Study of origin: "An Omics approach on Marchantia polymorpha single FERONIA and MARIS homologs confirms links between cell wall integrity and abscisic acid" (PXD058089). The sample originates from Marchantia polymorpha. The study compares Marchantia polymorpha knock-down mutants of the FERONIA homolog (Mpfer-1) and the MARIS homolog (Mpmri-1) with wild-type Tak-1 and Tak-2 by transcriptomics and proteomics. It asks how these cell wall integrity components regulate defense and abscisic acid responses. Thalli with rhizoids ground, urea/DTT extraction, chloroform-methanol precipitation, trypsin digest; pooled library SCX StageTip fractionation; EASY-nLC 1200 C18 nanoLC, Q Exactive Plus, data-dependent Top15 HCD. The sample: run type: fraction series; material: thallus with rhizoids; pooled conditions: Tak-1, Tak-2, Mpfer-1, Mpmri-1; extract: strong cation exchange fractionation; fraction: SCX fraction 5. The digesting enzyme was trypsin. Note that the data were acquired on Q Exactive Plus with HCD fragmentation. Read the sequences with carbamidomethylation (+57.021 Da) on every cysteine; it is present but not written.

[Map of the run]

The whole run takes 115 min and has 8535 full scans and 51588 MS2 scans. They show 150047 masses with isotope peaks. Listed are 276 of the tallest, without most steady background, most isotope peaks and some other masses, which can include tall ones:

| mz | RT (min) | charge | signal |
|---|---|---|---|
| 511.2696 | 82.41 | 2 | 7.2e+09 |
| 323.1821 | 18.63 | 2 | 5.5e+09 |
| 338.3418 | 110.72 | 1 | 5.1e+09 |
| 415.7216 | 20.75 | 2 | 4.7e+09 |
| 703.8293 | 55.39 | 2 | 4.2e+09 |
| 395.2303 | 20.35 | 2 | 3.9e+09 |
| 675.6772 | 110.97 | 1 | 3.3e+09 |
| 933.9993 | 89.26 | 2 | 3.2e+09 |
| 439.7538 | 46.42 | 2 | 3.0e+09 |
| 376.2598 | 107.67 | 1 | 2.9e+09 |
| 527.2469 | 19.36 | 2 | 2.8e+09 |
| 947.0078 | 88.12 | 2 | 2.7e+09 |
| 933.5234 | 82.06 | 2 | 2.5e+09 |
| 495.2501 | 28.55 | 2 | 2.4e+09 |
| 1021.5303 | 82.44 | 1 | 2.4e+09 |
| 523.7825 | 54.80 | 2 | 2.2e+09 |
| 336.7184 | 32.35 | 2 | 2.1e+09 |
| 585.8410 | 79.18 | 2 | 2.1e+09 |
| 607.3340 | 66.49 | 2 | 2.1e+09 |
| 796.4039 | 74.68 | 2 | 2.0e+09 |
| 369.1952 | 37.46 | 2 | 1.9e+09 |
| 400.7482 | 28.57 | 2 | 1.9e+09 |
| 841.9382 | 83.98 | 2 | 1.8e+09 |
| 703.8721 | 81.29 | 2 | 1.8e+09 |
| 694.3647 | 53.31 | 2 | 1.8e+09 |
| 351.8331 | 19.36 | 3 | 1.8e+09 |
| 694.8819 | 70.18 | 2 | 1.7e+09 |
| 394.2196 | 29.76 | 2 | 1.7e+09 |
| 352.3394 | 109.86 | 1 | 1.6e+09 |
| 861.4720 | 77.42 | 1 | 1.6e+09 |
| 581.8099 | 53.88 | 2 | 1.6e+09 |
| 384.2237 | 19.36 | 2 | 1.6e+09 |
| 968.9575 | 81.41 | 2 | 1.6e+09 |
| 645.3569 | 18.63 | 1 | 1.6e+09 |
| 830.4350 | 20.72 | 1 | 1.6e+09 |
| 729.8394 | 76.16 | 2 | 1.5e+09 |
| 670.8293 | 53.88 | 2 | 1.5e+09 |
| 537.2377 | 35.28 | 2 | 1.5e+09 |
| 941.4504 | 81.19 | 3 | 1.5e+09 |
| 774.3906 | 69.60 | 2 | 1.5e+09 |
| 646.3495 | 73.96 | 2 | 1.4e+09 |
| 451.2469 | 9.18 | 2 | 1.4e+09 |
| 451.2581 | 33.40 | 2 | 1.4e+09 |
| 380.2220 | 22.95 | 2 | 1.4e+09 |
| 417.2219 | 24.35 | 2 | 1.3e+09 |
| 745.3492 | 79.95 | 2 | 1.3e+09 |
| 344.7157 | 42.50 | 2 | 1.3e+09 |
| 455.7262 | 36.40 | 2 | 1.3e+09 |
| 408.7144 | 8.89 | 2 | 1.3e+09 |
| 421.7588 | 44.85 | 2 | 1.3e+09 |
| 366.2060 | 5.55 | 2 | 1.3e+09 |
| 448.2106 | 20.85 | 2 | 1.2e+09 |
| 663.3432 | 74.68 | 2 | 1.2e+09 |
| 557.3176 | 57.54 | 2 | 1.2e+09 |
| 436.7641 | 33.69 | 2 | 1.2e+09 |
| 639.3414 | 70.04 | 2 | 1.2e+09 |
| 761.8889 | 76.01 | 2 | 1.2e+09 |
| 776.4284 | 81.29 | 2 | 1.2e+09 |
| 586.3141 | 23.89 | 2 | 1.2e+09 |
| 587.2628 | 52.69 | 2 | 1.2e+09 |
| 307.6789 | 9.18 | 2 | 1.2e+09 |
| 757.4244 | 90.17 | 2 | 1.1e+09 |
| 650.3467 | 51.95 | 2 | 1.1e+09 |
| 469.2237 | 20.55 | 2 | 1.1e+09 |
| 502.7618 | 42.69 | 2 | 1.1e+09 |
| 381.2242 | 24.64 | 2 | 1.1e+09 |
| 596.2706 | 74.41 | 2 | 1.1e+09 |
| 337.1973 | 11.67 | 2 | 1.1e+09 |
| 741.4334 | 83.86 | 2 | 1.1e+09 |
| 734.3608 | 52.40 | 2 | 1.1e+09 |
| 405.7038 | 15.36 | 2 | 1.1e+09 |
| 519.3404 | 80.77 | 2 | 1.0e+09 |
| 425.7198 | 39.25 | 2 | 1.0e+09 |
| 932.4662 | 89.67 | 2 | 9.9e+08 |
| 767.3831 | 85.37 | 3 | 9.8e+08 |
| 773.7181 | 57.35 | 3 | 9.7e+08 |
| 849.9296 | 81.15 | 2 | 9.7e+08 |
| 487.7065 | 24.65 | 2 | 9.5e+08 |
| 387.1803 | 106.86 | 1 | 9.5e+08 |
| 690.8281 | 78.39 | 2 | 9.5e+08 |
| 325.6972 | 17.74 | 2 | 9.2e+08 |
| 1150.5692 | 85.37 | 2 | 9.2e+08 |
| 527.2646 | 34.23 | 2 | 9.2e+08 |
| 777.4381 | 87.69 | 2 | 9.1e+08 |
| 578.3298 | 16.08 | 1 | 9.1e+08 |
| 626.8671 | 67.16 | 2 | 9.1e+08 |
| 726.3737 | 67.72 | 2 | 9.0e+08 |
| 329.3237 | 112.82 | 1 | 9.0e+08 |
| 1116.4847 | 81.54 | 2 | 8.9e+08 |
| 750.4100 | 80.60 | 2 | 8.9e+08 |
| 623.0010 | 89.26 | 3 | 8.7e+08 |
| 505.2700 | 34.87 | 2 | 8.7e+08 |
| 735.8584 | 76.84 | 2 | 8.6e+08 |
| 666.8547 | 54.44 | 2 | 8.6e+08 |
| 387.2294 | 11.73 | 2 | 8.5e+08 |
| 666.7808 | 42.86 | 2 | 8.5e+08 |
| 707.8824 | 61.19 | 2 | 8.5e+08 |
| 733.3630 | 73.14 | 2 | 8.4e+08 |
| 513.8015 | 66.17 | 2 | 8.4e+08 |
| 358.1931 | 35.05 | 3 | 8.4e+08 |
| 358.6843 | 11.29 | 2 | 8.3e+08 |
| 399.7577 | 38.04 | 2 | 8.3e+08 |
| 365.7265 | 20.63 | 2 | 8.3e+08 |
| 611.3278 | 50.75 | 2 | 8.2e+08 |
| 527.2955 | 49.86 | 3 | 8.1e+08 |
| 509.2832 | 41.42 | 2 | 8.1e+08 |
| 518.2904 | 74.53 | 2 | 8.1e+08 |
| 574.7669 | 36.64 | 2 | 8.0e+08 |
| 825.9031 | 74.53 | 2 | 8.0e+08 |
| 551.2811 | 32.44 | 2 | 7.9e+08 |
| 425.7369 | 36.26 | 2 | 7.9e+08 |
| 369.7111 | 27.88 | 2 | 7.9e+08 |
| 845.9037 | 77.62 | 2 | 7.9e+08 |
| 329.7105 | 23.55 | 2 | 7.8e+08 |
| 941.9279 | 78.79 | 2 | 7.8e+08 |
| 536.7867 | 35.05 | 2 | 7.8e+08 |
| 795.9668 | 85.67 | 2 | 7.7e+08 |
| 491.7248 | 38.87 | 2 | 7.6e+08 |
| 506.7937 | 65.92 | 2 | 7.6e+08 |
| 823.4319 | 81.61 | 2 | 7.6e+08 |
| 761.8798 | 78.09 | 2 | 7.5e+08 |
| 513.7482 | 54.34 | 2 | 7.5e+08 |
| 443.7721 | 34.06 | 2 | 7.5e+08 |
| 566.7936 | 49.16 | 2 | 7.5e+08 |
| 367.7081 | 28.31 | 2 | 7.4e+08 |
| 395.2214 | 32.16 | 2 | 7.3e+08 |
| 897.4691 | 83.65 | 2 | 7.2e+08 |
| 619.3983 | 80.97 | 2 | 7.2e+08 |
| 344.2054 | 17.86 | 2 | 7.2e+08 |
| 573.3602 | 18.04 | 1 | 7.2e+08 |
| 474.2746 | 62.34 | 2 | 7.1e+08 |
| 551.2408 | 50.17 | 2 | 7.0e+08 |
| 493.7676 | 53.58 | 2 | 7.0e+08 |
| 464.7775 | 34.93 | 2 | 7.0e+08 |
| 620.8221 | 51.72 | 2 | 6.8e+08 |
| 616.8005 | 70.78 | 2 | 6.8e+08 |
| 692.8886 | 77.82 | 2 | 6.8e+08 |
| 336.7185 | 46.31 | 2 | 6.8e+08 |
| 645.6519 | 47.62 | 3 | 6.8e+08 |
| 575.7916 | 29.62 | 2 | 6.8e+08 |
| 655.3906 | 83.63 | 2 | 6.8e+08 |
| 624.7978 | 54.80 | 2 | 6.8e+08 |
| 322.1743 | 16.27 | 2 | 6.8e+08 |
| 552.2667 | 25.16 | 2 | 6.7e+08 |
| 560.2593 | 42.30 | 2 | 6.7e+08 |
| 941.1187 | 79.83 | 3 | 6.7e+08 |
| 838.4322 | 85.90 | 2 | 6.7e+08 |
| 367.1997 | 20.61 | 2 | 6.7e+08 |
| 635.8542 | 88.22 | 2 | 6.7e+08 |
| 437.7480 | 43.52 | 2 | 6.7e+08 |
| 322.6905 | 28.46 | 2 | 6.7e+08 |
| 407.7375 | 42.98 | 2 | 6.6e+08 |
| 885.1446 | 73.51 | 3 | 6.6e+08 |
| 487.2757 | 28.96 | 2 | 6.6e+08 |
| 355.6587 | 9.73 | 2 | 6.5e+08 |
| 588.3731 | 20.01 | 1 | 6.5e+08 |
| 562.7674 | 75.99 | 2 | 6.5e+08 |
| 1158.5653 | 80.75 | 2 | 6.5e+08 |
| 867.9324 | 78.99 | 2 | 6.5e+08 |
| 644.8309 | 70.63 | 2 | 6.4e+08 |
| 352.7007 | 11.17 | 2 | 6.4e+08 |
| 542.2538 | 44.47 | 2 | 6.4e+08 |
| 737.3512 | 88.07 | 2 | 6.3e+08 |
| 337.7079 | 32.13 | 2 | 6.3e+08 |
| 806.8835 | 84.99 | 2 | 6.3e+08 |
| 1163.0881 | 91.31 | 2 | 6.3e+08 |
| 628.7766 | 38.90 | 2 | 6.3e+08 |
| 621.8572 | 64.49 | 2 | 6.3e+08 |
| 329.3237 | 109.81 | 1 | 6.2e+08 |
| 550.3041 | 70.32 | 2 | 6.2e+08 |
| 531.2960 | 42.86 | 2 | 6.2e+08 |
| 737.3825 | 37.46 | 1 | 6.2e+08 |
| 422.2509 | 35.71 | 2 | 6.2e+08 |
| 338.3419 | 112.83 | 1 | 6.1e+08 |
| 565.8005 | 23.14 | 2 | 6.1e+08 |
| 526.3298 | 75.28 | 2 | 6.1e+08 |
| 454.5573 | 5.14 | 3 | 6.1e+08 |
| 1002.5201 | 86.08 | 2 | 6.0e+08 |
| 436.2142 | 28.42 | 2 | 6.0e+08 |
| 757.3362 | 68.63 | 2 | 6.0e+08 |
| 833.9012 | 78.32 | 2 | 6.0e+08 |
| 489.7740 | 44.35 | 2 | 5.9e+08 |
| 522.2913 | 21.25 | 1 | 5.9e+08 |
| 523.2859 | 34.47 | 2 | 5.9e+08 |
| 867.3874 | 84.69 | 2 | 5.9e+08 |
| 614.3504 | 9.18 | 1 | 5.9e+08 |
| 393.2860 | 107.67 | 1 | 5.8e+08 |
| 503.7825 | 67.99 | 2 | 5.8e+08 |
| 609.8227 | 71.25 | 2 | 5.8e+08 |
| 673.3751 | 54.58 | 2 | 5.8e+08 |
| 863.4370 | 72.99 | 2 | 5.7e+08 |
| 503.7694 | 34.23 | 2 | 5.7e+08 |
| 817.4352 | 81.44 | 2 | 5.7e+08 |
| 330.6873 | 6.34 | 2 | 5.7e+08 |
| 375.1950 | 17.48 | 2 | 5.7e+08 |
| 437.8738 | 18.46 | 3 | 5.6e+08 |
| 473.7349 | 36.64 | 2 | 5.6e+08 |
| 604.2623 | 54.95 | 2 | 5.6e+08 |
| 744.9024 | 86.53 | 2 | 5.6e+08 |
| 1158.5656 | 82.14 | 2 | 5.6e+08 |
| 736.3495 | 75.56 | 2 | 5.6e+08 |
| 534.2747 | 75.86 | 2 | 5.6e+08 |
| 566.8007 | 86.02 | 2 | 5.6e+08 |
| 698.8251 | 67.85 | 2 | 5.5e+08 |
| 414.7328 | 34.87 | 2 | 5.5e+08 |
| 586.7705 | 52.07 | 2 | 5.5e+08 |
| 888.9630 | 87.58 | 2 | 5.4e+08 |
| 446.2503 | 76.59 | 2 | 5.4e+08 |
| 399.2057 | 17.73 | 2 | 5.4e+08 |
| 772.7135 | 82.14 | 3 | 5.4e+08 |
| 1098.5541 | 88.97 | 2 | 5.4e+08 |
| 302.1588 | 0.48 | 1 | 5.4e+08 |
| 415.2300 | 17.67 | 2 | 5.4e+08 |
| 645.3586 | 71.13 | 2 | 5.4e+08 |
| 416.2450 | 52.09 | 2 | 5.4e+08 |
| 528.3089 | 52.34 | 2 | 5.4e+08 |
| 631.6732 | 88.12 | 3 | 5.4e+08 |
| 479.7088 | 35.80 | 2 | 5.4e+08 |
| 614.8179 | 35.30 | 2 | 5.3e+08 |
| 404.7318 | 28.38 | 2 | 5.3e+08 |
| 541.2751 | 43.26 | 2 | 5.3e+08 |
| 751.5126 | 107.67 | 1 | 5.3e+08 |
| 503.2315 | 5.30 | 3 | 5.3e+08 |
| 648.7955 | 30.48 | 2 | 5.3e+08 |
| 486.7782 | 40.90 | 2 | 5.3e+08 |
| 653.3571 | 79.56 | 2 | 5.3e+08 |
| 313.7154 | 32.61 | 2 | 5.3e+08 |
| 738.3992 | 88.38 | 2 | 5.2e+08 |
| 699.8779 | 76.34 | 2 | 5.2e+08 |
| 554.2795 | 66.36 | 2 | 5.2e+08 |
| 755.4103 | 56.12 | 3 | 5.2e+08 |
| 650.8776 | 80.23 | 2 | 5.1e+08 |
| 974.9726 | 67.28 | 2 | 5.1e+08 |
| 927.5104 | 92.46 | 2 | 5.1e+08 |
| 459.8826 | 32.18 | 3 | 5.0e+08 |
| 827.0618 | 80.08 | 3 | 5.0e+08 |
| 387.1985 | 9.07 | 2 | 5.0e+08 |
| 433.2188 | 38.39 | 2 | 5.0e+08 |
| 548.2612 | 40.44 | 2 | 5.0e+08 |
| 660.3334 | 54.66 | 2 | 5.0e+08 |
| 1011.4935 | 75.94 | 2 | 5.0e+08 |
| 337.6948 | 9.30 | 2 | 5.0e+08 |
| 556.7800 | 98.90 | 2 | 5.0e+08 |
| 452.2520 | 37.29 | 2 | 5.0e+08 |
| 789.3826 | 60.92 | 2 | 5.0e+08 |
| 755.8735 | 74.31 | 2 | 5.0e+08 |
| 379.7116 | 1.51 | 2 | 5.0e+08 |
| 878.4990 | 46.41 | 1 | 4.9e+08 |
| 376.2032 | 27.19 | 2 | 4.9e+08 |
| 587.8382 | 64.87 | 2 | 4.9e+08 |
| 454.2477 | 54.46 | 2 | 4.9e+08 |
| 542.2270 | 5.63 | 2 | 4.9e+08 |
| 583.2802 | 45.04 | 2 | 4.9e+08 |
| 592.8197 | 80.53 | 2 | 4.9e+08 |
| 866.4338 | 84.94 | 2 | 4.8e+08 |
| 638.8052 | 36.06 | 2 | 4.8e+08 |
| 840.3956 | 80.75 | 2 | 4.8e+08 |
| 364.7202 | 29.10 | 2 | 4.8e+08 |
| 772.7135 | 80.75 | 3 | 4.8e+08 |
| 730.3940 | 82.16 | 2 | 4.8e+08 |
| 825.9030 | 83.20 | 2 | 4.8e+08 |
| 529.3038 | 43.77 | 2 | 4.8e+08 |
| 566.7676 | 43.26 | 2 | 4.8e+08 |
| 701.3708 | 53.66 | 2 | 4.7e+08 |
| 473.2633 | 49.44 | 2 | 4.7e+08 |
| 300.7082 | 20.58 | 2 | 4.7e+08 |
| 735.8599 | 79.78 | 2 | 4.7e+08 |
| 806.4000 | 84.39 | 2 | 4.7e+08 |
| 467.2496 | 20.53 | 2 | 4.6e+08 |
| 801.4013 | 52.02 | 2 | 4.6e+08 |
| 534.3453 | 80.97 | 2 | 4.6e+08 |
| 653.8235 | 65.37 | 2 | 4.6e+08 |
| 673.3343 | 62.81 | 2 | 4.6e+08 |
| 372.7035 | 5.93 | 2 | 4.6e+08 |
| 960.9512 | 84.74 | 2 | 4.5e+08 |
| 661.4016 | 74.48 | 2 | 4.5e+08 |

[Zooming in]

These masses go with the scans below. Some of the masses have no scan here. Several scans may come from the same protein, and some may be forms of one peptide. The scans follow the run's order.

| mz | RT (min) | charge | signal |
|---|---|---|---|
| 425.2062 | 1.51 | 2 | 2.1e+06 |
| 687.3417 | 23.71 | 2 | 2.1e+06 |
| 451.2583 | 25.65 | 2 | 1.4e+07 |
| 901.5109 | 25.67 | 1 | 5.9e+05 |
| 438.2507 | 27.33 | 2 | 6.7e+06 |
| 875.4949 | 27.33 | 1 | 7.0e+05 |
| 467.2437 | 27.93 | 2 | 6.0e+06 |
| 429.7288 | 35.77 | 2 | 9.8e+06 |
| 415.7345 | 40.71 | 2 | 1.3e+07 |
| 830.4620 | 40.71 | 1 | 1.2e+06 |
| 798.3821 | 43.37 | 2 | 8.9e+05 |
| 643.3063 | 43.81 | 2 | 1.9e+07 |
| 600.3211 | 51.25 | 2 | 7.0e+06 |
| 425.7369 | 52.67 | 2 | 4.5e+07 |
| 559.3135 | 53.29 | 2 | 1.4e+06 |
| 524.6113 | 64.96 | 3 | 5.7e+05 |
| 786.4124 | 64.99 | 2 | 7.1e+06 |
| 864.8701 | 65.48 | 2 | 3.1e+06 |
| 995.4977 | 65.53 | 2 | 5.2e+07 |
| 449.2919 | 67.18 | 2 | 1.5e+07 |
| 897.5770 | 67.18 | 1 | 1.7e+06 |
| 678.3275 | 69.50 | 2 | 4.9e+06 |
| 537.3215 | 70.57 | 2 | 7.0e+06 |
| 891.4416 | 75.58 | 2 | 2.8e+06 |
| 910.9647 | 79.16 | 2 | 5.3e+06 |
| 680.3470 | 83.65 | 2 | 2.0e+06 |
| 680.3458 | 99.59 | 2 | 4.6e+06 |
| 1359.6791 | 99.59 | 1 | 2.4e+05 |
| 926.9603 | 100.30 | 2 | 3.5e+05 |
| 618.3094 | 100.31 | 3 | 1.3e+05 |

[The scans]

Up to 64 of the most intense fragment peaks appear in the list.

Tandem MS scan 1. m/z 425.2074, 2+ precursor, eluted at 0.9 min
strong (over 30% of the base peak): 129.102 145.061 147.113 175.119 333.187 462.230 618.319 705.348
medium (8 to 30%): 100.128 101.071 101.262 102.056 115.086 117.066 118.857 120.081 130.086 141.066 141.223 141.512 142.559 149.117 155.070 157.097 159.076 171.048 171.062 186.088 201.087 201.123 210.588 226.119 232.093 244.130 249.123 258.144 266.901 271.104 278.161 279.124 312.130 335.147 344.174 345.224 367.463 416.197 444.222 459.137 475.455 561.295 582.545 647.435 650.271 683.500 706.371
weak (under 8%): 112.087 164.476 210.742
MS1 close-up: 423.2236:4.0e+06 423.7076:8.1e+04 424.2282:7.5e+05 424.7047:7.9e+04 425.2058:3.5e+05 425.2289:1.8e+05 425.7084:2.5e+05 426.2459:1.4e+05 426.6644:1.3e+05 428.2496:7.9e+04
Shortlist:
- SGSGVEGTR, 99%
Interpreted peaks: 462.230 -> y4+, 618.319 -> y6+, 333.187 -> y3+, 145.061 -> b2+, 129.102 -> internal-GV-CO, 175.119 -> y1+, 705.348 -> y7+, 271.104 -> b4-H2O+, 344.174 -> y7-H2O++, 117.066 -> a2+, 561.295 -> y5+, 159.076 -> internal-GT, 226.119 -> internal-SGV-H2O, 244.130 -> internal-SGV, 157.097 -> internal-GV, 141.066 -> internal-GT-H2O, 102.056 -> imm(E), 232.093 -> b3+, 416.197 -> precursor-H2O++, 444.222 -> y4-H2O+, 112.087 -> imm(R-NH3)

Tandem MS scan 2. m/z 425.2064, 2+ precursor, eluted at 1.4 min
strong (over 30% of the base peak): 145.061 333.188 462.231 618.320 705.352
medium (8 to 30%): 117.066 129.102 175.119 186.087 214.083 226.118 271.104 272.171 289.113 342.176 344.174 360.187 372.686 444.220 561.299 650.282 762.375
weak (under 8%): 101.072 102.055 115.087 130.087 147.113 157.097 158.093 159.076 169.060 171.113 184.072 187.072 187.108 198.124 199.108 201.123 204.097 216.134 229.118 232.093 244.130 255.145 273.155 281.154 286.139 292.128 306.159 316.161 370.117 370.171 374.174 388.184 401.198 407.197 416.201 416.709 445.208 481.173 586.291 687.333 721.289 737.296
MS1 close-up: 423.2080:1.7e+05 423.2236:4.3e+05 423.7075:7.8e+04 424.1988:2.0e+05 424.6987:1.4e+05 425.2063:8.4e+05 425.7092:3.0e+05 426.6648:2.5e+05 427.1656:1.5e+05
The same precursor as scan 1. Recurring here: that scan's b2+, b3+, y1+, y3+, y4+, y5+, y6+ and y7+.
Shortlist:
- SGSGVEGTR, 99%
Interpreted peaks: 462.231 -> y4+, 618.320 -> y6+, 333.188 -> y3+, 145.061 -> b2+, 705.352 -> y7+, 117.066 -> a2+, 561.299 -> y5+, 372.686 -> y8-H2O++, 344.174 -> y7-H2O++, 175.119 -> y1+, 271.104 -> b4-H2O+, 762.375 -> y8+, 129.102 -> internal-GV-CO, 226.118 -> internal-SGV-H2O, 444.220 -> y4-H2O+, 289.113 -> b4+, 360.187 -> a5+, 214.083 -> b3-H2O+, 232.093 -> b3+, 416.201 -> precursor-H2O++, 201.123 -> internal-VE-CO, 187.072 -> internal-EG, 244.130 -> internal-SGV, 204.097 -> a3+, 370.171 -> b5-H2O+, 388.184 -> b5+, 158.093 -> y1-NH3+, 316.161 -> y3-NH3+, 445.208 -> y4-NH3+, 157.097 -> internal-GV, 102.055 -> imm(E), 281.154 -> y5++, 229.118 -> internal-VE, 286.139 -> internal-GVE, 169.060 -> internal-EG-H2O, 159.076 -> internal-GT

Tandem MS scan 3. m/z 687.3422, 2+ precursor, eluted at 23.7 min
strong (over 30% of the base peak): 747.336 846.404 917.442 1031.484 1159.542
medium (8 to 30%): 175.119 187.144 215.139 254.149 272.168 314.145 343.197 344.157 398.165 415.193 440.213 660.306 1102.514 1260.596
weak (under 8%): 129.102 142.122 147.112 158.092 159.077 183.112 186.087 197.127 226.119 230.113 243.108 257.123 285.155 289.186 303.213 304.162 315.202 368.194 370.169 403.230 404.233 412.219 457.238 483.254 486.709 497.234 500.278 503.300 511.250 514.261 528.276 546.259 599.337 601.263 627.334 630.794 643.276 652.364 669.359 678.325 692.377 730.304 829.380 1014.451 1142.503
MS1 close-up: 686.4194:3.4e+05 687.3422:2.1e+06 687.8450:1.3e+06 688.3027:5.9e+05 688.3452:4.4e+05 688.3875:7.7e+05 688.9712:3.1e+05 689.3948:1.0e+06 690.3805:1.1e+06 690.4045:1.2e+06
Shortlist:
- ITGANAVSNNQER, 99%
Interpreted peaks: 747.336 -> y6+, 846.404 -> y7+, 1159.542 -> y11+, 1031.484 -> y9+, 917.442 -> y8+, 187.144 -> a2+, 254.149 -> b3-H2O+, 215.139 -> b2+, 175.119 -> y1+, 660.306 -> y5+, 415.193 -> y3-NH3+, 440.213 -> b5-NH3+, 314.145 -> internal-GANA, 1260.596 -> y12+, 1102.514 -> y10+, 344.157 -> internal-TGAN, 343.197 -> b4+, 230.113 -> internal-TGA, 243.108 -> internal-NQ, 315.202 -> a4+, 511.250 -> b6-NH3+, 730.304 -> y6-NH3+, 546.259 -> y4+, 1014.451 -> y9-NH3+, 1142.503 -> y11-NH3+, 528.276 -> b6+, 285.155 -> internal-NAV, 304.162 -> y2+, 197.127 -> b2-H2O+, 457.238 -> b5+, 186.087 -> internal-AN, 159.077 -> internal-TG, 829.380 -> y7-NH3+, 643.276 -> y5-NH3+, 158.092 -> y1-NH3+, 257.123 -> internal-ANA, 500.278 -> a6+, 630.794 -> y12++

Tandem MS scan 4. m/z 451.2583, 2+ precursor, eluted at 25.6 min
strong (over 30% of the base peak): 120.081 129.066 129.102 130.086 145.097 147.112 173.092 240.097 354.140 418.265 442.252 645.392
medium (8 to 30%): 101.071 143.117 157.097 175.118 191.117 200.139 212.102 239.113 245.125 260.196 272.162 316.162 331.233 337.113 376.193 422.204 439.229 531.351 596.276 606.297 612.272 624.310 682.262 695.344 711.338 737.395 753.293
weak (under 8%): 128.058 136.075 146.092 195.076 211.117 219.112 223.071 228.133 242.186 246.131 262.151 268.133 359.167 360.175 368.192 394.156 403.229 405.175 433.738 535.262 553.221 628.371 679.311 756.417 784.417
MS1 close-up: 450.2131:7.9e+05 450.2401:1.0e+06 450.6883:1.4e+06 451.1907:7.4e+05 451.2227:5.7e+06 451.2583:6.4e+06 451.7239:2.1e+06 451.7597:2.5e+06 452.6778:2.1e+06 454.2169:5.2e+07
Shortlist:
- QQNISALK, 99%
Interpreted peaks: 442.252 -> precursor-H2O++, 418.265 -> y4+, 147.112 -> y1+, 129.102 -> y1-H2O+, 354.140 -> b3-NH3+, 240.097 -> b2-NH3+, 130.086 -> y1-NH3+, 645.392 -> y6+, 624.310 -> b6-H2O+, 101.071 -> a1+, 260.196 -> y2+, 331.233 -> y3+, 737.395 -> b7-H2O+, 200.139 -> internal-NI-CO, 531.351 -> y5+, 239.113 -> b2-H2O+, 272.162 -> internal-ISA, 242.186 -> y2-H2O+, 228.133 -> internal-NI, 756.417 -> y7-NH3+, 628.371 -> y6-NH3+

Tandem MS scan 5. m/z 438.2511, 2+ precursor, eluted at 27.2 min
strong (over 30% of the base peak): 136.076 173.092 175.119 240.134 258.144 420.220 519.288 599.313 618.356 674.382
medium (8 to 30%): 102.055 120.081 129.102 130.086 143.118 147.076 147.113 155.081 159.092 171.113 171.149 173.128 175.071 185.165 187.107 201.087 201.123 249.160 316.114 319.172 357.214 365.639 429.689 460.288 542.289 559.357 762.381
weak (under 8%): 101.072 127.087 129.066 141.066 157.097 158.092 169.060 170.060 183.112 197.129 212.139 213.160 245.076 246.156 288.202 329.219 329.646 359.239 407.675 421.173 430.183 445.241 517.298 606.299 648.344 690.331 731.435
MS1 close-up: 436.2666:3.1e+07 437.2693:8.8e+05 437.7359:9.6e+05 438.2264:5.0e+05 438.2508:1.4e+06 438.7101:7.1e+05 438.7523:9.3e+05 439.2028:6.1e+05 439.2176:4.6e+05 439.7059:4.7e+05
Shortlist:
- GSLVVTGSR, 99%
Interpreted peaks: 519.288 -> y5+, 420.220 -> y4+, 240.134 -> b3-H2O+, 618.356 -> y6+, 175.119 -> y1+, 258.144 -> b3+, 319.172 -> y3+, 357.214 -> b4+, 158.092 -> y1-NH3+, 329.219 -> a4+, 731.435 -> y7+

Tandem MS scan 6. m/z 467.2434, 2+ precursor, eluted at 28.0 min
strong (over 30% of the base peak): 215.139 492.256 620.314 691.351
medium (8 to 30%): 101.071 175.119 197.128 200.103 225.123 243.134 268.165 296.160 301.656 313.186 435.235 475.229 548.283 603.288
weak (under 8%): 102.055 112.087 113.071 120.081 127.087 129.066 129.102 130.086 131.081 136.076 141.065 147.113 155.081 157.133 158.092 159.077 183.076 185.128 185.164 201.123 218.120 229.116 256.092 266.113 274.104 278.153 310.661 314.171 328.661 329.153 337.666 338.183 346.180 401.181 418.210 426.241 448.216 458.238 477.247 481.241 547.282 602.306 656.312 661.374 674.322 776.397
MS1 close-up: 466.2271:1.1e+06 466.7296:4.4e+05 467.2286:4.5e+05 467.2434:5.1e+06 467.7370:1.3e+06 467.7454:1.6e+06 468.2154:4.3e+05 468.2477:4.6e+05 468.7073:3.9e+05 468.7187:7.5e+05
Shortlist:
- ELAQGPYR, 99%
Interpreted peaks: 492.256 -> y4+, 691.351 -> y6+, 215.139 -> a2+, 620.314 -> y5+, 175.119 -> y1+, 603.288 -> y5-NH3+, 200.103 -> internal-AQ, 243.134 -> b2+, 435.235 -> y3+, 101.071 -> imm(Q), 296.160 -> b3-H2O+, 225.123 -> b2-H2O+, 313.186 -> internal-LAQ, 475.229 -> y4-NH3+, 674.322 -> y6-NH3+, 458.238 -> precursor-H2O++, 102.055 -> a1+, 337.666 -> y6-NH3++, 136.076 -> imm(Y), 338.183 -> y2+, 310.661 -> y5++, 418.210 -> y3-NH3+, 185.128 -> internal-LA, 155.081 -> internal-GP, 127.087 -> internal-GP-CO, 346.180 -> y6++, 158.092 -> y1-NH3+, 157.133 -> internal-LA-CO, 112.087 -> imm(R-NH3), 314.171 -> b3+, 481.241 -> b5-H2O+

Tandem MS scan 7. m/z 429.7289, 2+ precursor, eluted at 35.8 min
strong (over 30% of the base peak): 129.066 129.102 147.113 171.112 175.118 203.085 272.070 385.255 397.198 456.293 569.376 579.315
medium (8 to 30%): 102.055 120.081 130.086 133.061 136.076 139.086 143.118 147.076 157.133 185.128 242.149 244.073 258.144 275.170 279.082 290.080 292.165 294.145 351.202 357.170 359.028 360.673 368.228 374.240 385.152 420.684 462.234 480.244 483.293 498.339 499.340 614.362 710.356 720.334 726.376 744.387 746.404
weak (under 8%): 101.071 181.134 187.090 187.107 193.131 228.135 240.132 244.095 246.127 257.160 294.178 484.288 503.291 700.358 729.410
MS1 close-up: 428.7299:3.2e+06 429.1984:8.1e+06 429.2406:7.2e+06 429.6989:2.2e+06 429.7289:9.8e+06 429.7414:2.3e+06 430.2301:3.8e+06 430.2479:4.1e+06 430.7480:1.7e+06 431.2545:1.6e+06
Shortlist:
- ECIAPIR, 99%
Interpreted peaks: 456.293 -> y4+, 569.376 -> y5+, 385.255 -> y3+, 272.070 -> b2-H2O+, 175.118 -> y1+, 385.152 -> b3-H2O+, 290.080 -> b2+, 102.055 -> a1+, 368.228 -> y3-NH3+, 729.410 -> y6+
Probably co-isolated: M[+15.9949]MVEGFK [z=2] - 147.113 -> y1+, 279.082 -> b2+, 294.178 -> y2+, 351.202 -> y3+, 480.244 -> y4+, 579.315 -> y5+, 710.356 -> y6+

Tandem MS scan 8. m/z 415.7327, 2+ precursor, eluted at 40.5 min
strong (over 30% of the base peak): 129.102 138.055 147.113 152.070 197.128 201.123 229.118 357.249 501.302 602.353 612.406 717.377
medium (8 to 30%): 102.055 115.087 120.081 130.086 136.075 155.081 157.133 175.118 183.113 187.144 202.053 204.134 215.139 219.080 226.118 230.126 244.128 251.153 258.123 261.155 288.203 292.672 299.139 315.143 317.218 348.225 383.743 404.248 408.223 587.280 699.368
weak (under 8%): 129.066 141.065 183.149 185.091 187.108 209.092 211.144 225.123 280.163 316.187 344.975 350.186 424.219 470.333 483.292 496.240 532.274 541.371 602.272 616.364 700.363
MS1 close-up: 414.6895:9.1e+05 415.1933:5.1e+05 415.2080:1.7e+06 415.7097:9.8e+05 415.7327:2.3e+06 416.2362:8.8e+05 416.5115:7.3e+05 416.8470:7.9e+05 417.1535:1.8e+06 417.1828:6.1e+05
Shortlist:
- LDTPSLGK, 99%
Interpreted peaks: 201.123 -> a2+, 229.118 -> b2+, 501.302 -> y5+, 129.102 -> y1-H2O+, 147.113 -> y1+, 602.353 -> y6+, 717.377 -> y7+, 699.368 -> y7-H2O+, 130.086 -> y1-NH3+, 204.134 -> y2+, 292.672 -> y6-H2O++, 317.218 -> y3+, 404.248 -> y4+, 251.153 -> y5++, 187.108 -> y2-NH3+, 350.186 -> y7-H2O++, 185.091 -> internal-PS, 483.292 -> y5-H2O+, 496.240 -> b5-H2O+

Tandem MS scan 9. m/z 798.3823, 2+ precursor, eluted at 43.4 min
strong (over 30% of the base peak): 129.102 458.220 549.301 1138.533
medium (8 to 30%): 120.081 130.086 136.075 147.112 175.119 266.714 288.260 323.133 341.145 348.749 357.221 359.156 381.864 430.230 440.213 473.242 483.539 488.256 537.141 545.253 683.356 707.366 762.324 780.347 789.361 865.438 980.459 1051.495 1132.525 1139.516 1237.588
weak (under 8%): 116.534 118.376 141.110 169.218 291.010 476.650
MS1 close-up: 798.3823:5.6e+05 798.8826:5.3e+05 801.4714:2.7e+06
Shortlist:
- DDKVSADSASAPSFAK, 99%
Interpreted peaks: 129.102 -> y1-H2O+, 1138.533 -> y12+, 549.301 -> y5+, 458.220 -> b4+, 1237.588 -> y13+, 147.112 -> y1+, 1051.495 -> y11+, 440.213 -> b4-H2O+, 865.438 -> y9+, 359.156 -> b3+, 980.459 -> y10+, 683.356 -> y14++, 341.145 -> b3-H2O+, 789.361 -> precursor-H2O++, 430.230 -> a4+, 545.253 -> b5+, 707.366 -> y7+, 130.086 -> y1-NH3+, 120.081 -> imm(F)

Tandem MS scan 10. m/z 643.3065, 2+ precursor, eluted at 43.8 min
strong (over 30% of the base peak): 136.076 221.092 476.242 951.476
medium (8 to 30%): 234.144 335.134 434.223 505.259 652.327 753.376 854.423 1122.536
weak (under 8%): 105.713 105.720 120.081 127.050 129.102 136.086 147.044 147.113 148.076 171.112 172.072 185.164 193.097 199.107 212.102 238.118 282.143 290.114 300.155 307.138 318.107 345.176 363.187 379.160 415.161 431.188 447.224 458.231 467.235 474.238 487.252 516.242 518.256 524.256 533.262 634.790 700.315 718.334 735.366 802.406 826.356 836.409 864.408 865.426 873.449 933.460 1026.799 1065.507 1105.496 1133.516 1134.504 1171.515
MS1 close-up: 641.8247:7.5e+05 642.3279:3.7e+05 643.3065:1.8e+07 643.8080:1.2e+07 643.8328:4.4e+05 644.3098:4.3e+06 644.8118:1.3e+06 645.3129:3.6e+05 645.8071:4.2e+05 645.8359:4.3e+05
Shortlist:
- YGNPTTFAAESK, 99%
Interpreted peaks: 136.076 -> imm(Y), 951.476 -> y9+, 221.092 -> b2+, 476.242 -> y9++, 335.134 -> b3+, 753.376 -> y7+, 234.144 -> y2+, 854.423 -> y8+, 505.259 -> y5+, 652.327 -> y6+, 434.223 -> y4+, 1122.536 -> y11+, 199.107 -> internal-PT, 933.460 -> y9-H2O+, 193.097 -> a2+, 171.112 -> internal-PT-CO, 345.176 -> y3-H2O+, 363.187 -> y3+, 467.235 -> y9-H2O++, 147.113 -> y1+, 282.143 -> internal-PTT-H2O, 533.262 -> y10++, 129.102 -> y1-H2O+, 524.256 -> y10-H2O++, 300.155 -> internal-PTT, 634.790 -> precursor-NH3++, 836.409 -> y8-H2O+, 307.138 -> a3+, 172.072 -> internal-GN, 735.366 -> y7-H2O+, 518.256 -> internal-PTTFA, 212.102 -> internal-NP, 415.161 -> b4-NH3+, 120.081 -> imm(F), 447.224 -> internal-PTTF, 487.252 -> y5-H2O+, 318.107 -> b3-NH3+

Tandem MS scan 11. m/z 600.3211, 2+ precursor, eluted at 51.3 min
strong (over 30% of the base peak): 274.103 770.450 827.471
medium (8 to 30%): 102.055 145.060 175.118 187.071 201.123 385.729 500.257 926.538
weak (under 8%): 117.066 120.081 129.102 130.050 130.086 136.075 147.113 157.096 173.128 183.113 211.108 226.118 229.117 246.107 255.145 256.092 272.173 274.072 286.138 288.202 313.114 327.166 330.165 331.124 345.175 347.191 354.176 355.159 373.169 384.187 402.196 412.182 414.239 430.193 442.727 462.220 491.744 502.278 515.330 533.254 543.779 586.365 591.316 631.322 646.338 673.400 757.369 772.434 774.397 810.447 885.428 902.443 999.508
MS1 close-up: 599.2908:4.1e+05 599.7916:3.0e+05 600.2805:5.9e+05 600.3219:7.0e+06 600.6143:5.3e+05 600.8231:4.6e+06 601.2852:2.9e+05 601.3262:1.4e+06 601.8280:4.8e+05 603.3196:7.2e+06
Shortlist:
- SGEVGPSANLIR, 99%
Interpreted peaks: 827.471 -> y8+, 274.103 -> b3+, 770.450 -> y7+, 145.060 -> b2+, 385.729 -> y7++, 926.538 -> y9+, 102.055 -> imm(E), 175.118 -> y1+, 187.071 -> internal-GE, 673.400 -> y6+, 414.239 -> y8++, 229.117 -> internal-EV, 345.175 -> a4+, 129.102 -> internal-VG-CO, 515.330 -> y4+, 246.107 -> a3+, 373.169 -> b4+, 586.365 -> y5+, 430.193 -> b5+, 286.138 -> internal-GEV, 256.092 -> b3-H2O+, 412.182 -> b5-H2O+, 288.202 -> y2+, 211.108 -> internal-EV-H2O, 117.066 -> a2+, 402.196 -> a5+, 810.447 -> y8-NH3+, 591.316 -> precursor-H2O++, 355.159 -> b4-H2O+, 157.096 -> internal-VG
Probably co-isolated: ISPQQIADAEK [z=2] - 147.113 -> y1+, 201.123 -> b2+, 347.191 -> y3+, 462.220 -> y4+, 533.254 -> y5+, 646.338 -> y6+, 774.397 -> y7+, 999.508 -> y9+

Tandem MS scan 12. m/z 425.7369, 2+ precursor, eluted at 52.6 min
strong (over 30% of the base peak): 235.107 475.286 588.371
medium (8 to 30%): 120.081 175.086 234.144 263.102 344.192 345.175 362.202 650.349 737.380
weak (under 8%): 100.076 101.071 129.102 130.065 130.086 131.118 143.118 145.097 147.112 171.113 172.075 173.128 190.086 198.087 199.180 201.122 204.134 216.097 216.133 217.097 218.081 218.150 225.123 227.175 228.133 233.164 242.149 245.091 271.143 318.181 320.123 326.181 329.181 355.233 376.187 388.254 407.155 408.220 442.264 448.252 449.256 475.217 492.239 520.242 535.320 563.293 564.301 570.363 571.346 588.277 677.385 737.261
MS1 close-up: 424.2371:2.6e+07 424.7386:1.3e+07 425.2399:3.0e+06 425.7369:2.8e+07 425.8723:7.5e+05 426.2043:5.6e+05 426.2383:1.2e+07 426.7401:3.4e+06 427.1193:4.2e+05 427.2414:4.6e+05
Shortlist:
- ISDFGLAK, 65%
- LSDFGLAK, 35%
Interpreted peaks for the leading candidate: 120.081 -> imm(F), 737.380 -> y7+, 650.349 -> y6+, 535.320 -> y5+, 173.128 -> a2+, 129.102 -> y1-H2O+, 218.150 -> y2+, 147.112 -> y1+, 388.254 -> y4+, 201.122 -> b2+, 130.086 -> y1-NH3+, 520.242 -> b5+, 492.239 -> a5+
Probably co-isolated: DFLIQSK [z=2] - 234.144 -> y2+, 263.102 -> b2+, 362.202 -> y3+, 376.187 -> b3+, 475.286 -> y4+, 588.371 -> y5+

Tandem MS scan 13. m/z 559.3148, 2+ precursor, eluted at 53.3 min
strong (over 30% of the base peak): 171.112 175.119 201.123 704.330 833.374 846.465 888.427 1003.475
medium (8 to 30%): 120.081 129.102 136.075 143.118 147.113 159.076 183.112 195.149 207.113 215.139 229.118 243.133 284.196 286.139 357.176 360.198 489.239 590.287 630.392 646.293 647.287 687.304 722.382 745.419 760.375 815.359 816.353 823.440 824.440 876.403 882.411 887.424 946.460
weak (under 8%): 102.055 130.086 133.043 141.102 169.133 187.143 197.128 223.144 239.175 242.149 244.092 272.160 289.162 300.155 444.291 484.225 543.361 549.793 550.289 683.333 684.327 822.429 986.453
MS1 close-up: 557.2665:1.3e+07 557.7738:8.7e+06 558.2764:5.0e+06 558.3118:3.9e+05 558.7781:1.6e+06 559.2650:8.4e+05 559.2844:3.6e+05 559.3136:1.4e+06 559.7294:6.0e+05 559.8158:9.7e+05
Shortlist:
- TGITDSVVVAR, 90%
Interpreted peaks: 846.465 -> y8+, 175.119 -> y1+, 630.392 -> y6+, 745.419 -> y7+, 159.076 -> b2+, 272.160 -> b3+, 444.291 -> y4+, 543.361 -> y5+

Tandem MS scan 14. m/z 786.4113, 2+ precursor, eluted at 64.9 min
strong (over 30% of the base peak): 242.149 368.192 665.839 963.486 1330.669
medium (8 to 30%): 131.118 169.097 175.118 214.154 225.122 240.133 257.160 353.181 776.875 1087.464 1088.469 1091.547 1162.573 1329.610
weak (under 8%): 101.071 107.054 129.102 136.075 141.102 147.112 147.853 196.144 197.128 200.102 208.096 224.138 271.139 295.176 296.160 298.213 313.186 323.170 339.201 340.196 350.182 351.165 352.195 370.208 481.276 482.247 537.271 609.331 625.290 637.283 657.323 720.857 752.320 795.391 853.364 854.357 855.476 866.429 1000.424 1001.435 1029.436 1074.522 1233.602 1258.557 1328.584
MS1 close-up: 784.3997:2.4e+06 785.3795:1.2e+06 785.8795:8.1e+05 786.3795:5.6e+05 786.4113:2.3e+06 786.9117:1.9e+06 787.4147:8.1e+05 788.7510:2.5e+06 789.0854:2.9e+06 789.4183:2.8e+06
Shortlist:
- LQPAAQPAGISFSER, 99%
Interpreted peaks: 963.486 -> y9+, 665.839 -> y13++, 1330.669 -> y13+, 242.149 -> b2+, 368.192 -> internal-QPAA, 240.133 -> internal-PAA, 214.154 -> a2+, 169.097 -> internal-PA, 1162.573 -> y11+, 1091.547 -> y10+, 225.122 -> b2-NH3+, 175.118 -> y1+, 1233.602 -> y12+, 625.290 -> y5+, 795.391 -> y7+, 609.331 -> b6+, 141.102 -> internal-PA-CO, 481.276 -> b5+, 720.857 -> y14-H2O++, 482.247 -> y9++, 200.102 -> internal-AQ, 657.323 -> y13-NH3++, 866.429 -> y8+, 224.138 -> b2-H2O+, 101.071 -> imm(Q), 271.139 -> internal-AAQ, 537.271 -> y10-H2O++, 1074.522 -> y10-NH3+, 339.201 -> b3+

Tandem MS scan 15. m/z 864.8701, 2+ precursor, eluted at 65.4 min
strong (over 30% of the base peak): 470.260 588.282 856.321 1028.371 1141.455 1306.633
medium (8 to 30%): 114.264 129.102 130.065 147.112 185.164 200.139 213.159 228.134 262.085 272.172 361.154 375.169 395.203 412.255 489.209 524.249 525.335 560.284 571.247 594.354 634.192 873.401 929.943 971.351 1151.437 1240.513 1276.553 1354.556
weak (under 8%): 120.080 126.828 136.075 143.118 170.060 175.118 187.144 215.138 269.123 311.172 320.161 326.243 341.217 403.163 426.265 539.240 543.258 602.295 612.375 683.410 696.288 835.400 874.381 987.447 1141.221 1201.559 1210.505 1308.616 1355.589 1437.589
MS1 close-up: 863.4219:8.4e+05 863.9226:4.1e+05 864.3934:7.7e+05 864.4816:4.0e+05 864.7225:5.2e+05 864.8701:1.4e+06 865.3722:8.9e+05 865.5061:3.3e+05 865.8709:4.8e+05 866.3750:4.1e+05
Shortlist:
- NLM[+15.9949]NVIGDCGDEYRG, 99%
Interpreted peaks: 1028.371 -> y9+, 1141.455 -> y10+, 588.282 -> b5+, 856.321 -> y7+, 1354.556 -> y12+, 375.169 -> b3+, 185.164 -> internal-VI-CO, 200.139 -> a2+, 262.085 -> internal-M[+15.9949]N, 213.159 -> internal-VI, 873.401 -> b8+, 1240.513 -> y11+, 228.134 -> b2+, 571.247 -> b5-NH3+, 560.284 -> a5+, 524.249 -> y4+, 489.209 -> b4+, 971.351 -> y8+, 361.154 -> internal-M[+15.9949]NV, 395.203 -> y3+, 311.172 -> b3-CH4SO+, 696.288 -> y6+, 136.075 -> imm(Y)

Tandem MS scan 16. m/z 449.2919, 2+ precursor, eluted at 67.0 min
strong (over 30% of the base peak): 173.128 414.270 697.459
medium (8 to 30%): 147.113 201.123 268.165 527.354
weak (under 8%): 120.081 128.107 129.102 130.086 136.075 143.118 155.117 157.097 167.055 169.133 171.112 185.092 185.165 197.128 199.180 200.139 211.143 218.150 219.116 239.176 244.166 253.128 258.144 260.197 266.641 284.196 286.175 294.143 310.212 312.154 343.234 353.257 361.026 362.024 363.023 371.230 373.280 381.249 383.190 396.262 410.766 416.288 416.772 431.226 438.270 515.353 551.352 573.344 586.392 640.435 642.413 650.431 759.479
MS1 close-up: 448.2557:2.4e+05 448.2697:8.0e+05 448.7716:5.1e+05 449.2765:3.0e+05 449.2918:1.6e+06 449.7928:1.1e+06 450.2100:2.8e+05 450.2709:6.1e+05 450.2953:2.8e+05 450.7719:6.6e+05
Shortlist:
- SLGIIPVAK, 99%
Interpreted peaks: 173.128 -> a2+, 414.270 -> y4+, 697.459 -> y7+, 201.123 -> b2+, 527.354 -> y5+, 268.165 -> internal-PVA, 147.113 -> y1+, 218.150 -> y2+, 258.144 -> b3+, 129.102 -> y1-H2O+, 143.118 -> internal-LG-CO, 197.128 -> internal-PV, 169.133 -> internal-PV-CO, 130.086 -> y1-NH3+, 381.249 -> internal-GIIP, 284.196 -> internal-LGI, 171.112 -> internal-LG, 640.435 -> y6+, 343.234 -> a4+, 396.262 -> y4-H2O+, 211.143 -> internal-IP, 200.139 -> y2-H2O+, 310.212 -> internal-IPV, 371.230 -> b4+

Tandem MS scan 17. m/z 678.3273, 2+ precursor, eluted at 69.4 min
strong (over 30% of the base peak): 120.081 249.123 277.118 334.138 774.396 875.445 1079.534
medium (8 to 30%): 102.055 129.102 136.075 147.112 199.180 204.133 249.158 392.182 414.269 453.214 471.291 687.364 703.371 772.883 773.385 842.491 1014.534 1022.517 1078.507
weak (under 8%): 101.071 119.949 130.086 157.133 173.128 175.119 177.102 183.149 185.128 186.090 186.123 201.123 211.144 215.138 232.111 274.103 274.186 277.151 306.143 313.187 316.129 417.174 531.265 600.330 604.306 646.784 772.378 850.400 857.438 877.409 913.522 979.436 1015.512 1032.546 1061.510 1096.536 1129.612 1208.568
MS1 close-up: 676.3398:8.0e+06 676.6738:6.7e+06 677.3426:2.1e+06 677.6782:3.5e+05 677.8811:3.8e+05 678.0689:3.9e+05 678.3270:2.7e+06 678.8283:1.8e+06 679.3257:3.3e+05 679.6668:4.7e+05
Shortlist:
- FEGFTSSEGPLGK, 99%
Interpreted peaks: 120.081 -> imm(F), 249.123 -> a2+, 1079.534 -> y11+, 875.445 -> y9+, 277.118 -> b2+, 334.138 -> b3+, 774.396 -> y8+, 471.291 -> y5+, 204.133 -> y2+, 687.364 -> y7+, 414.269 -> y4+, 129.102 -> y1-H2O+, 1022.517 -> y10+, 147.112 -> y1+, 102.055 -> imm(E), 1208.568 -> y12+, 600.330 -> y6+, 1061.510 -> y11-H2O+, 531.265 -> y11-H2O++, 183.149 -> internal-PL-CO, 211.144 -> internal-PL, 130.086 -> y1-NH3+, 316.129 -> b3-H2O+, 857.438 -> y9-H2O+, 306.143 -> a3+, 186.123 -> y2-H2O+, 274.103 -> internal-SEG

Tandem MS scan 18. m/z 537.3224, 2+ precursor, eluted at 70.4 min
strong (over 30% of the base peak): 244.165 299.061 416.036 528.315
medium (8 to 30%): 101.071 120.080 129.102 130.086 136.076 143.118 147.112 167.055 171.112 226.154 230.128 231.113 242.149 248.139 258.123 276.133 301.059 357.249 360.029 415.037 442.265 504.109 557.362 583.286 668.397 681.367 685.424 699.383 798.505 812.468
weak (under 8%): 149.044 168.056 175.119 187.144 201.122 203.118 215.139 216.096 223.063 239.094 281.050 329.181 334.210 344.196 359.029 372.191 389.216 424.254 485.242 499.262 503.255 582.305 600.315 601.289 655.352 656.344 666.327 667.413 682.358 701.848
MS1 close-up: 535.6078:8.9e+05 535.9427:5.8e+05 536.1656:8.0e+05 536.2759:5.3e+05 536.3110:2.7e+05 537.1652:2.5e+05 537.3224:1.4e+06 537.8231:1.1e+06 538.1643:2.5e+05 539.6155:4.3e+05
Shortlist:
- QFIQTVLPK, 99%
Interpreted peaks: 244.165 -> y2+, 528.315 -> precursor-H2O++, 557.362 -> y5+, 685.424 -> y6+, 798.505 -> y7+, 120.080 -> imm(F), 248.139 -> a2+, 147.112 -> y1+, 812.468 -> b7-H2O+, 357.249 -> y3+, 129.102 -> y1-H2O+, 101.071 -> a1+, 699.383 -> b6-H2O+, 226.154 -> y2-H2O+, 668.397 -> y6-NH3+, 276.133 -> b2+, 258.123 -> b2-H2O+, 242.149 -> internal-IQ, 442.265 -> internal-IQTV, 130.086 -> y1-NH3+, 201.122 -> internal-TV, 372.191 -> b3-NH3+, 389.216 -> b3+, 667.413 -> y6-H2O+, 329.181 -> internal-QTV, 499.262 -> b4-H2O+, 600.315 -> b5-H2O+, 334.210 -> y6-H2O++

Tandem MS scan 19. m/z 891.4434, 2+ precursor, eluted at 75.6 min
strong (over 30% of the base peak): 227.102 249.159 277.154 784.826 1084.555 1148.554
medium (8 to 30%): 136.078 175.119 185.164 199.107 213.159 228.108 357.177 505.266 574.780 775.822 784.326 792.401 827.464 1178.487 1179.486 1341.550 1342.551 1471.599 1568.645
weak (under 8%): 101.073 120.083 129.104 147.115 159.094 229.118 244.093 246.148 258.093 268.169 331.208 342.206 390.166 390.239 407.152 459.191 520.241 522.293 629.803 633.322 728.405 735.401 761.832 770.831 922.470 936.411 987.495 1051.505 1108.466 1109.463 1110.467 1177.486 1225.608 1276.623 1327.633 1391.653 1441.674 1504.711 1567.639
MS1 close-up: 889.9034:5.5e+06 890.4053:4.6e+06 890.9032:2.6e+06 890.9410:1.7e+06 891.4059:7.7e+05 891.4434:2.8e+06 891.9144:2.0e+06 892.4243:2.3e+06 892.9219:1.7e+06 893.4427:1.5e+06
Shortlist:
- YILDQPCVGGSM[+15.9949]IGVR with an M+1 precursor, 99%
Interpreted peaks: 1148.554 -> y11+, 277.154 -> b2+, 249.159 -> a2+, 1084.555 -> y11-CH4SO+, 792.401 -> y8+, 574.780 -> y11++, 136.078 -> imm(Y), 357.177 -> internal-LDQ, 175.119 -> y1+, 505.266 -> b4+, 629.803 -> y12-H2O++, 728.405 -> y8-CH4SO+, 633.322 -> b5+, 331.208 -> y3+, 1276.623 -> y12+, 390.239 -> b3+, 1327.633 -> y13-CH4SO+, 1504.711 -> y14+, 1051.505 -> y10+

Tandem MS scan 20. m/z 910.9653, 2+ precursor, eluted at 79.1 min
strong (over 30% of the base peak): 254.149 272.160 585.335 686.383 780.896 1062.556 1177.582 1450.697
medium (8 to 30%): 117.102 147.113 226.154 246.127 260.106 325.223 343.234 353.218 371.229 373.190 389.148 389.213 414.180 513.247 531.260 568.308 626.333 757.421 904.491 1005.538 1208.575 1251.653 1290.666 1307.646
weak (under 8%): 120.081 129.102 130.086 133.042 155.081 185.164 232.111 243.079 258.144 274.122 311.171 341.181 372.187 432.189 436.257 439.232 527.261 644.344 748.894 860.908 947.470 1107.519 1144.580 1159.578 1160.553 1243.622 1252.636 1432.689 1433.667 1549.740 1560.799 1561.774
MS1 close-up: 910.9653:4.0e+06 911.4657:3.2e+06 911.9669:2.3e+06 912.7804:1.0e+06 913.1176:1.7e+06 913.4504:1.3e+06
Shortlist:
- GTLVCIDGTFATPVNQK, 99%
Interpreted peaks: 585.335 -> y5+, 254.149 -> b3-H2O+, 1177.582 -> y11+, 1450.697 -> y13+, 272.160 -> b3+, 686.383 -> y6+, 1062.556 -> y10+, 389.213 -> y3+, 1290.666 -> y12+, 260.106 -> internal-VC, 626.333 -> b6-H2O+, 371.229 -> b4+, 904.491 -> y8+, 757.421 -> y7+, 343.234 -> a4+, 513.247 -> b5-H2O+, 353.218 -> b4-H2O+, 568.308 -> y5-NH3+, 531.260 -> b5+, 373.190 -> internal-LVC, 147.113 -> y1+, 389.148 -> internal-CID, 246.127 -> internal-CI-CO, 1005.538 -> y9+, 439.232 -> internal-PVNQ, 1159.578 -> y11-H2O+, 129.102 -> y1-H2O+, 133.042 -> imm(C(cam)), 258.144 -> y2-NH3+, 130.086 -> y1-NH3+, 1433.667 -> y13-NH3+, 644.344 -> b6+, 232.111 -> internal-VC-CO, 120.081 -> imm(F), 372.187 -> y3-NH3+, 1160.553 -> y11-NH3+, 274.122 -> internal-CI, 311.171 -> internal-PVN

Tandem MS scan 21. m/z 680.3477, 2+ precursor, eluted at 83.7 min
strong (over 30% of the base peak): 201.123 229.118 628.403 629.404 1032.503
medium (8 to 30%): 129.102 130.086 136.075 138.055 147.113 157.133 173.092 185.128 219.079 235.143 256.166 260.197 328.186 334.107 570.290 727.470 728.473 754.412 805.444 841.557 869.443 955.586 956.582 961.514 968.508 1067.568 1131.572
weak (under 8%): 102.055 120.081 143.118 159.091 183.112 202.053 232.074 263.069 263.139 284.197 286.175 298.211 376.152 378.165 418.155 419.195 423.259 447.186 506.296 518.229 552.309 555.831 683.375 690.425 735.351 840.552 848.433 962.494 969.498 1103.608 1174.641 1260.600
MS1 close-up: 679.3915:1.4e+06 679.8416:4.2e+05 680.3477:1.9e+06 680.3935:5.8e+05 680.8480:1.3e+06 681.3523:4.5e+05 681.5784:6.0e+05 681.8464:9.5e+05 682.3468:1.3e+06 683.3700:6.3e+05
Shortlist:
- VEVYDAIM[+15.9949]YLK, 99%
Interpreted peaks: 229.118 -> b2+, 201.123 -> a2+, 1032.503 -> y8+, 869.443 -> y7+, 136.075 -> imm(Y), 1131.572 -> y9+, 968.508 -> y8-CH4SO+, 147.113 -> y1+, 235.143 -> internal-VY-CO, 1067.568 -> y9-CH4SO+, 328.186 -> b3+, 754.412 -> y6+, 129.102 -> y1-H2O+, 805.444 -> y7-CH4SO+, 570.290 -> y4+, 130.086 -> y1-NH3+, 260.197 -> y2+, 263.139 -> internal-VY, 102.055 -> imm(E), 447.186 -> internal-DAIM[+15.9949], 423.259 -> y3+, 683.375 -> y5+, 506.296 -> y4-CH4SO+, 378.165 -> internal-VYD, 1260.600 -> y10+
Probably co-isolated: LAAM[+15.9949]DIVPASLLK [z=2] - 185.128 -> b2+, 256.166 -> b3+, 518.229 -> b5+, 628.403 -> y6+, 727.470 -> y7+, 840.552 -> y8+

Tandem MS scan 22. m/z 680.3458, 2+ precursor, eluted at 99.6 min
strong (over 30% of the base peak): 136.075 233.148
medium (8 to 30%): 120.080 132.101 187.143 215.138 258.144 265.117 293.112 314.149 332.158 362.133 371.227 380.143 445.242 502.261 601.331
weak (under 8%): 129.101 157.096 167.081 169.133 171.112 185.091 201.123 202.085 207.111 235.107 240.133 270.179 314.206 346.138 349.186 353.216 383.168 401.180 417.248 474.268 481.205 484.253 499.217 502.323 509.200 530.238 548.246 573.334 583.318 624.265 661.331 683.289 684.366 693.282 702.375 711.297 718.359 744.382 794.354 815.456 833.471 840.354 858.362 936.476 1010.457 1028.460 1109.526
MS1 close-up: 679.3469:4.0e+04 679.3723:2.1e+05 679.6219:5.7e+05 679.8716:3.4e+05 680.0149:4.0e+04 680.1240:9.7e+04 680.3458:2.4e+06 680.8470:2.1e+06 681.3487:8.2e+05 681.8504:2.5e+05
Shortlist:
- YESFPSFLGVTL, 99%
Interpreted peaks: 233.148 -> y2+, 136.075 -> imm(Y), 293.112 -> b2+, 132.101 -> y1+, 265.117 -> a2+, 362.133 -> b3-H2O+, 120.080 -> imm(F), 380.143 -> b3+, 215.138 -> y2-H2O+, 332.158 -> internal-SFP, 601.331 -> internal-PSFLGV, 371.227 -> y4-H2O+, 314.149 -> internal-SFP-H2O, 445.242 -> internal-PSFL, 502.261 -> internal-PSFLG, 258.144 -> internal-GVT, 417.248 -> internal-FLGV, 1028.460 -> b9+, 858.362 -> b7+, 129.101 -> internal-GV-CO, 833.471 -> y8+, 1010.457 -> b9-H2O+, 201.123 -> internal-VT, 840.354 -> b7-H2O+, 157.096 -> internal-GV, 509.200 -> b4-H2O+, 185.091 -> internal-PS, 240.133 -> internal-GVT-H2O, 815.456 -> y8-H2O+, 711.297 -> b6+, 207.111 -> internal-SF-CO, 1109.526 -> b10-H2O+, 270.179 -> internal-LGV, 693.282 -> b6-H2O+, 171.112 -> internal-LG, 235.107 -> internal-SF, 167.081 -> internal-PS-H2O, 624.265 -> b5+, 502.323 -> y5+, 314.206 -> y3-H2O+

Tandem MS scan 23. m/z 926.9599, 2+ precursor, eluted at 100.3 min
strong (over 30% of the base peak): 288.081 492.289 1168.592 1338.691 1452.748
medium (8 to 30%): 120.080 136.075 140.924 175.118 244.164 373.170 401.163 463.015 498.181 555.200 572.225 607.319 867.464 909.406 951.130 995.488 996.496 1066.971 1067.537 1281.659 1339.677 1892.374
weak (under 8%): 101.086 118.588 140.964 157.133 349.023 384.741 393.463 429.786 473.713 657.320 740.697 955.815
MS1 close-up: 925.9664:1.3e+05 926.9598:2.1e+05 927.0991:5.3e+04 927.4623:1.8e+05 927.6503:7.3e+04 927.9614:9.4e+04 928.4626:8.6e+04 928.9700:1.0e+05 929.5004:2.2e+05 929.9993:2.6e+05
Shortlist:
- N[+0.9840]GDINGITAEFIDGFLR, 85%
Interpreted peaks: 1168.592 -> y10+, 288.081 -> b3+, 1452.748 -> y13+, 1338.691 -> y12+, 492.289 -> y4+, 175.118 -> y1+, 1067.537 -> y9+, 996.496 -> y8+, 867.464 -> y7+, 555.200 -> b6-NH3+, 1281.659 -> y11+, 373.170 -> a4+, 607.319 -> y5+, 498.181 -> b5-NH3+, 572.225 -> b6+, 120.080 -> imm(F), 401.163 -> b4+

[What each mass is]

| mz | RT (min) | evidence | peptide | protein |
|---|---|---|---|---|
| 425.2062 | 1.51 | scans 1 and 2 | SGSGVEGTR | SHSP domain-containing protein (A0A176W4U3) |
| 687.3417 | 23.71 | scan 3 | ITGANAVSNNQER | Protein kinase domain-containing protein (A0A176W079) |
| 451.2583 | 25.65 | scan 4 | QQNISALK | plant cystathionine gamma-synthase (A0A176WJG3) |
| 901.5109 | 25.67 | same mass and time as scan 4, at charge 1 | QQNISALK | plant cystathionine gamma-synthase (A0A176WJG3) |
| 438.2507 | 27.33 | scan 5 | GSLVVTGSR | SHSP domain-containing protein (A0A176W4U3) |
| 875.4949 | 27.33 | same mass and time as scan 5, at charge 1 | GSLVVTGSR | SHSP domain-containing protein (A0A176W4U3) |
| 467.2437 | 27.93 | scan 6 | ELAQGPYR | SHSP domain-containing protein (A0A176W4U3) |
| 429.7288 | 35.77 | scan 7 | ECIAPIR | plant cystathionine gamma-synthase (A0A176WJG3) |
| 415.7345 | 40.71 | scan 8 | LDTPSLGK | NADP-dependent oxidoreductase domain-containing protein (A0A176W212) |
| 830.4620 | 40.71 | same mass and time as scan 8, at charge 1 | LDTPSLGK | NADP-dependent oxidoreductase domain-containing protein (A0A176W212) |
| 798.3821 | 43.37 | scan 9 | DDKVSADSASAPSFAK | SHSP domain-containing protein (A0A176W4U3) |
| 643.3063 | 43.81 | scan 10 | YGNPTTFAAESK | plant cystathionine gamma-synthase (A0A176WJG3) |
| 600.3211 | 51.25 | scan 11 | SGEVGPSANLIR | EF-hand domain-containing protein (A0A176VWZ9) |
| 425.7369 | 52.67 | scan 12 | ISDFGLAK (I or L uncertain) | Protein kinase domain-containing protein (A0A176W079) |
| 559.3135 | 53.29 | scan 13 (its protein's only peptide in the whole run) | TGITDSVVVAR | O-fucosyltransferase family protein (A0A176VT86) (rests on one peptide) |
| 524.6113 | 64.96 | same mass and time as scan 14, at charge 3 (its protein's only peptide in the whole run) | LQPAAQPAGISFSER | Uncharacterized protein (A0A176VR73) (rests on one peptide) |
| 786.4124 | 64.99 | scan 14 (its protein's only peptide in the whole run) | LQPAAQPAGISFSER | Uncharacterized protein (A0A176VR73) (rests on one peptide) |
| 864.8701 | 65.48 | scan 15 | NLM[+15.9949]NVIGDCGDEYRG | NADP-dependent oxidoreductase domain-containing protein (A0A176W212) |
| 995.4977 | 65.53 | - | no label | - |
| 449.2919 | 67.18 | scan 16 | SLGIIPVAK | NAD-dependent epimerase/dehydratase domain-containing protein (A0AAF6BCB1) |
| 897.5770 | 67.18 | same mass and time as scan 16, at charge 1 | SLGIIPVAK | NAD-dependent epimerase/dehydratase domain-containing protein (A0AAF6BCB1) |
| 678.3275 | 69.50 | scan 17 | FEGFTSSEGPLGK | NAD-dependent epimerase/dehydratase domain-containing protein (A0AAF6BCB1) |
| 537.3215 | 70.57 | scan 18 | QFIQTVLPK | plant cystathionine gamma-synthase (A0A176WJG3) |
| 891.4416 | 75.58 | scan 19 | YILDQPCVGGSM[+15.9949]IGVR with an M+1 precursor | NADP-dependent oxidoreductase domain-containing protein (A0A176W212) |
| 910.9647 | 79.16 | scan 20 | GTLVCIDGTFATPVNQK | plant cystathionine gamma-synthase (A0A176WJG3) |
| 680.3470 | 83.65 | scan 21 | VEVYDAIM[+15.9949]YLK | EF-hand domain-containing protein (A0A176VWZ9) |
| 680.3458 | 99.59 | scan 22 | YESFPSFLGVTL | NAD-dependent epimerase/dehydratase domain-containing protein (A0AAF6BCB1) |
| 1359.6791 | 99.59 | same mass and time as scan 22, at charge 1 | YESFPSFLGVTL | NAD-dependent epimerase/dehydratase domain-containing protein (A0AAF6BCB1) |
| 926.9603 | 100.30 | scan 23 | N[+0.9840]GDINGITAEFIDGFLR | SHSP domain-containing protein (A0A176W4U3) |
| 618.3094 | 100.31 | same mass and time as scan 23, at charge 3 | N[+0.9840]GDINGITAEFIDGFLR | SHSP domain-containing protein (A0A176W4U3) |

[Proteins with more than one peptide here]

- Scans 1, 2, 5, 6, 9 and 23: 5 peptides of SHSP domain-containing protein (AXG93_4332s1130, A0A176W4U3). These scans cover residues 93-108, 164-172, 227-235, 258-265 and 273-289 of its 433 residues.
- Scans 3 and 12: 2 peptides of Protein kinase domain-containing protein (AXG93_812s1010, A0A176W079). These scans cover residues 275-287 and 610-617 of its 880 residues.
- Scans 4, 7, 10, 18 and 20: 5 peptides of plant cystathionine gamma-synthase (AXG93_3242s1040, A0A176WJG3). These scans cover residues 462-473, 519-527, 581-597, 630-636 and 667-674 of its 796 residues.
- Scans 8, 15 and 19: 3 peptides of NADP-dependent oxidoreductase domain-containing protein (AXG93_829s1090, A0A176W212). These scans cover residues 287-294, 333-348 and 383-397 of its 397 residues.
- Scans 11 and 21: 2 peptides of EF-hand domain-containing protein (AXG93_4620s1440, A0A176VWZ9). These scans cover residues 516-526 and 617-628 of its 857 residues.
- Scans 16, 17 and 22: 3 peptides of NAD-dependent epimerase/dehydratase domain-containing protein (Mp_4g21460, A0AAF6BCB1). These scans cover residues 148-156, 329-341 and 358-369 of its 369 residues.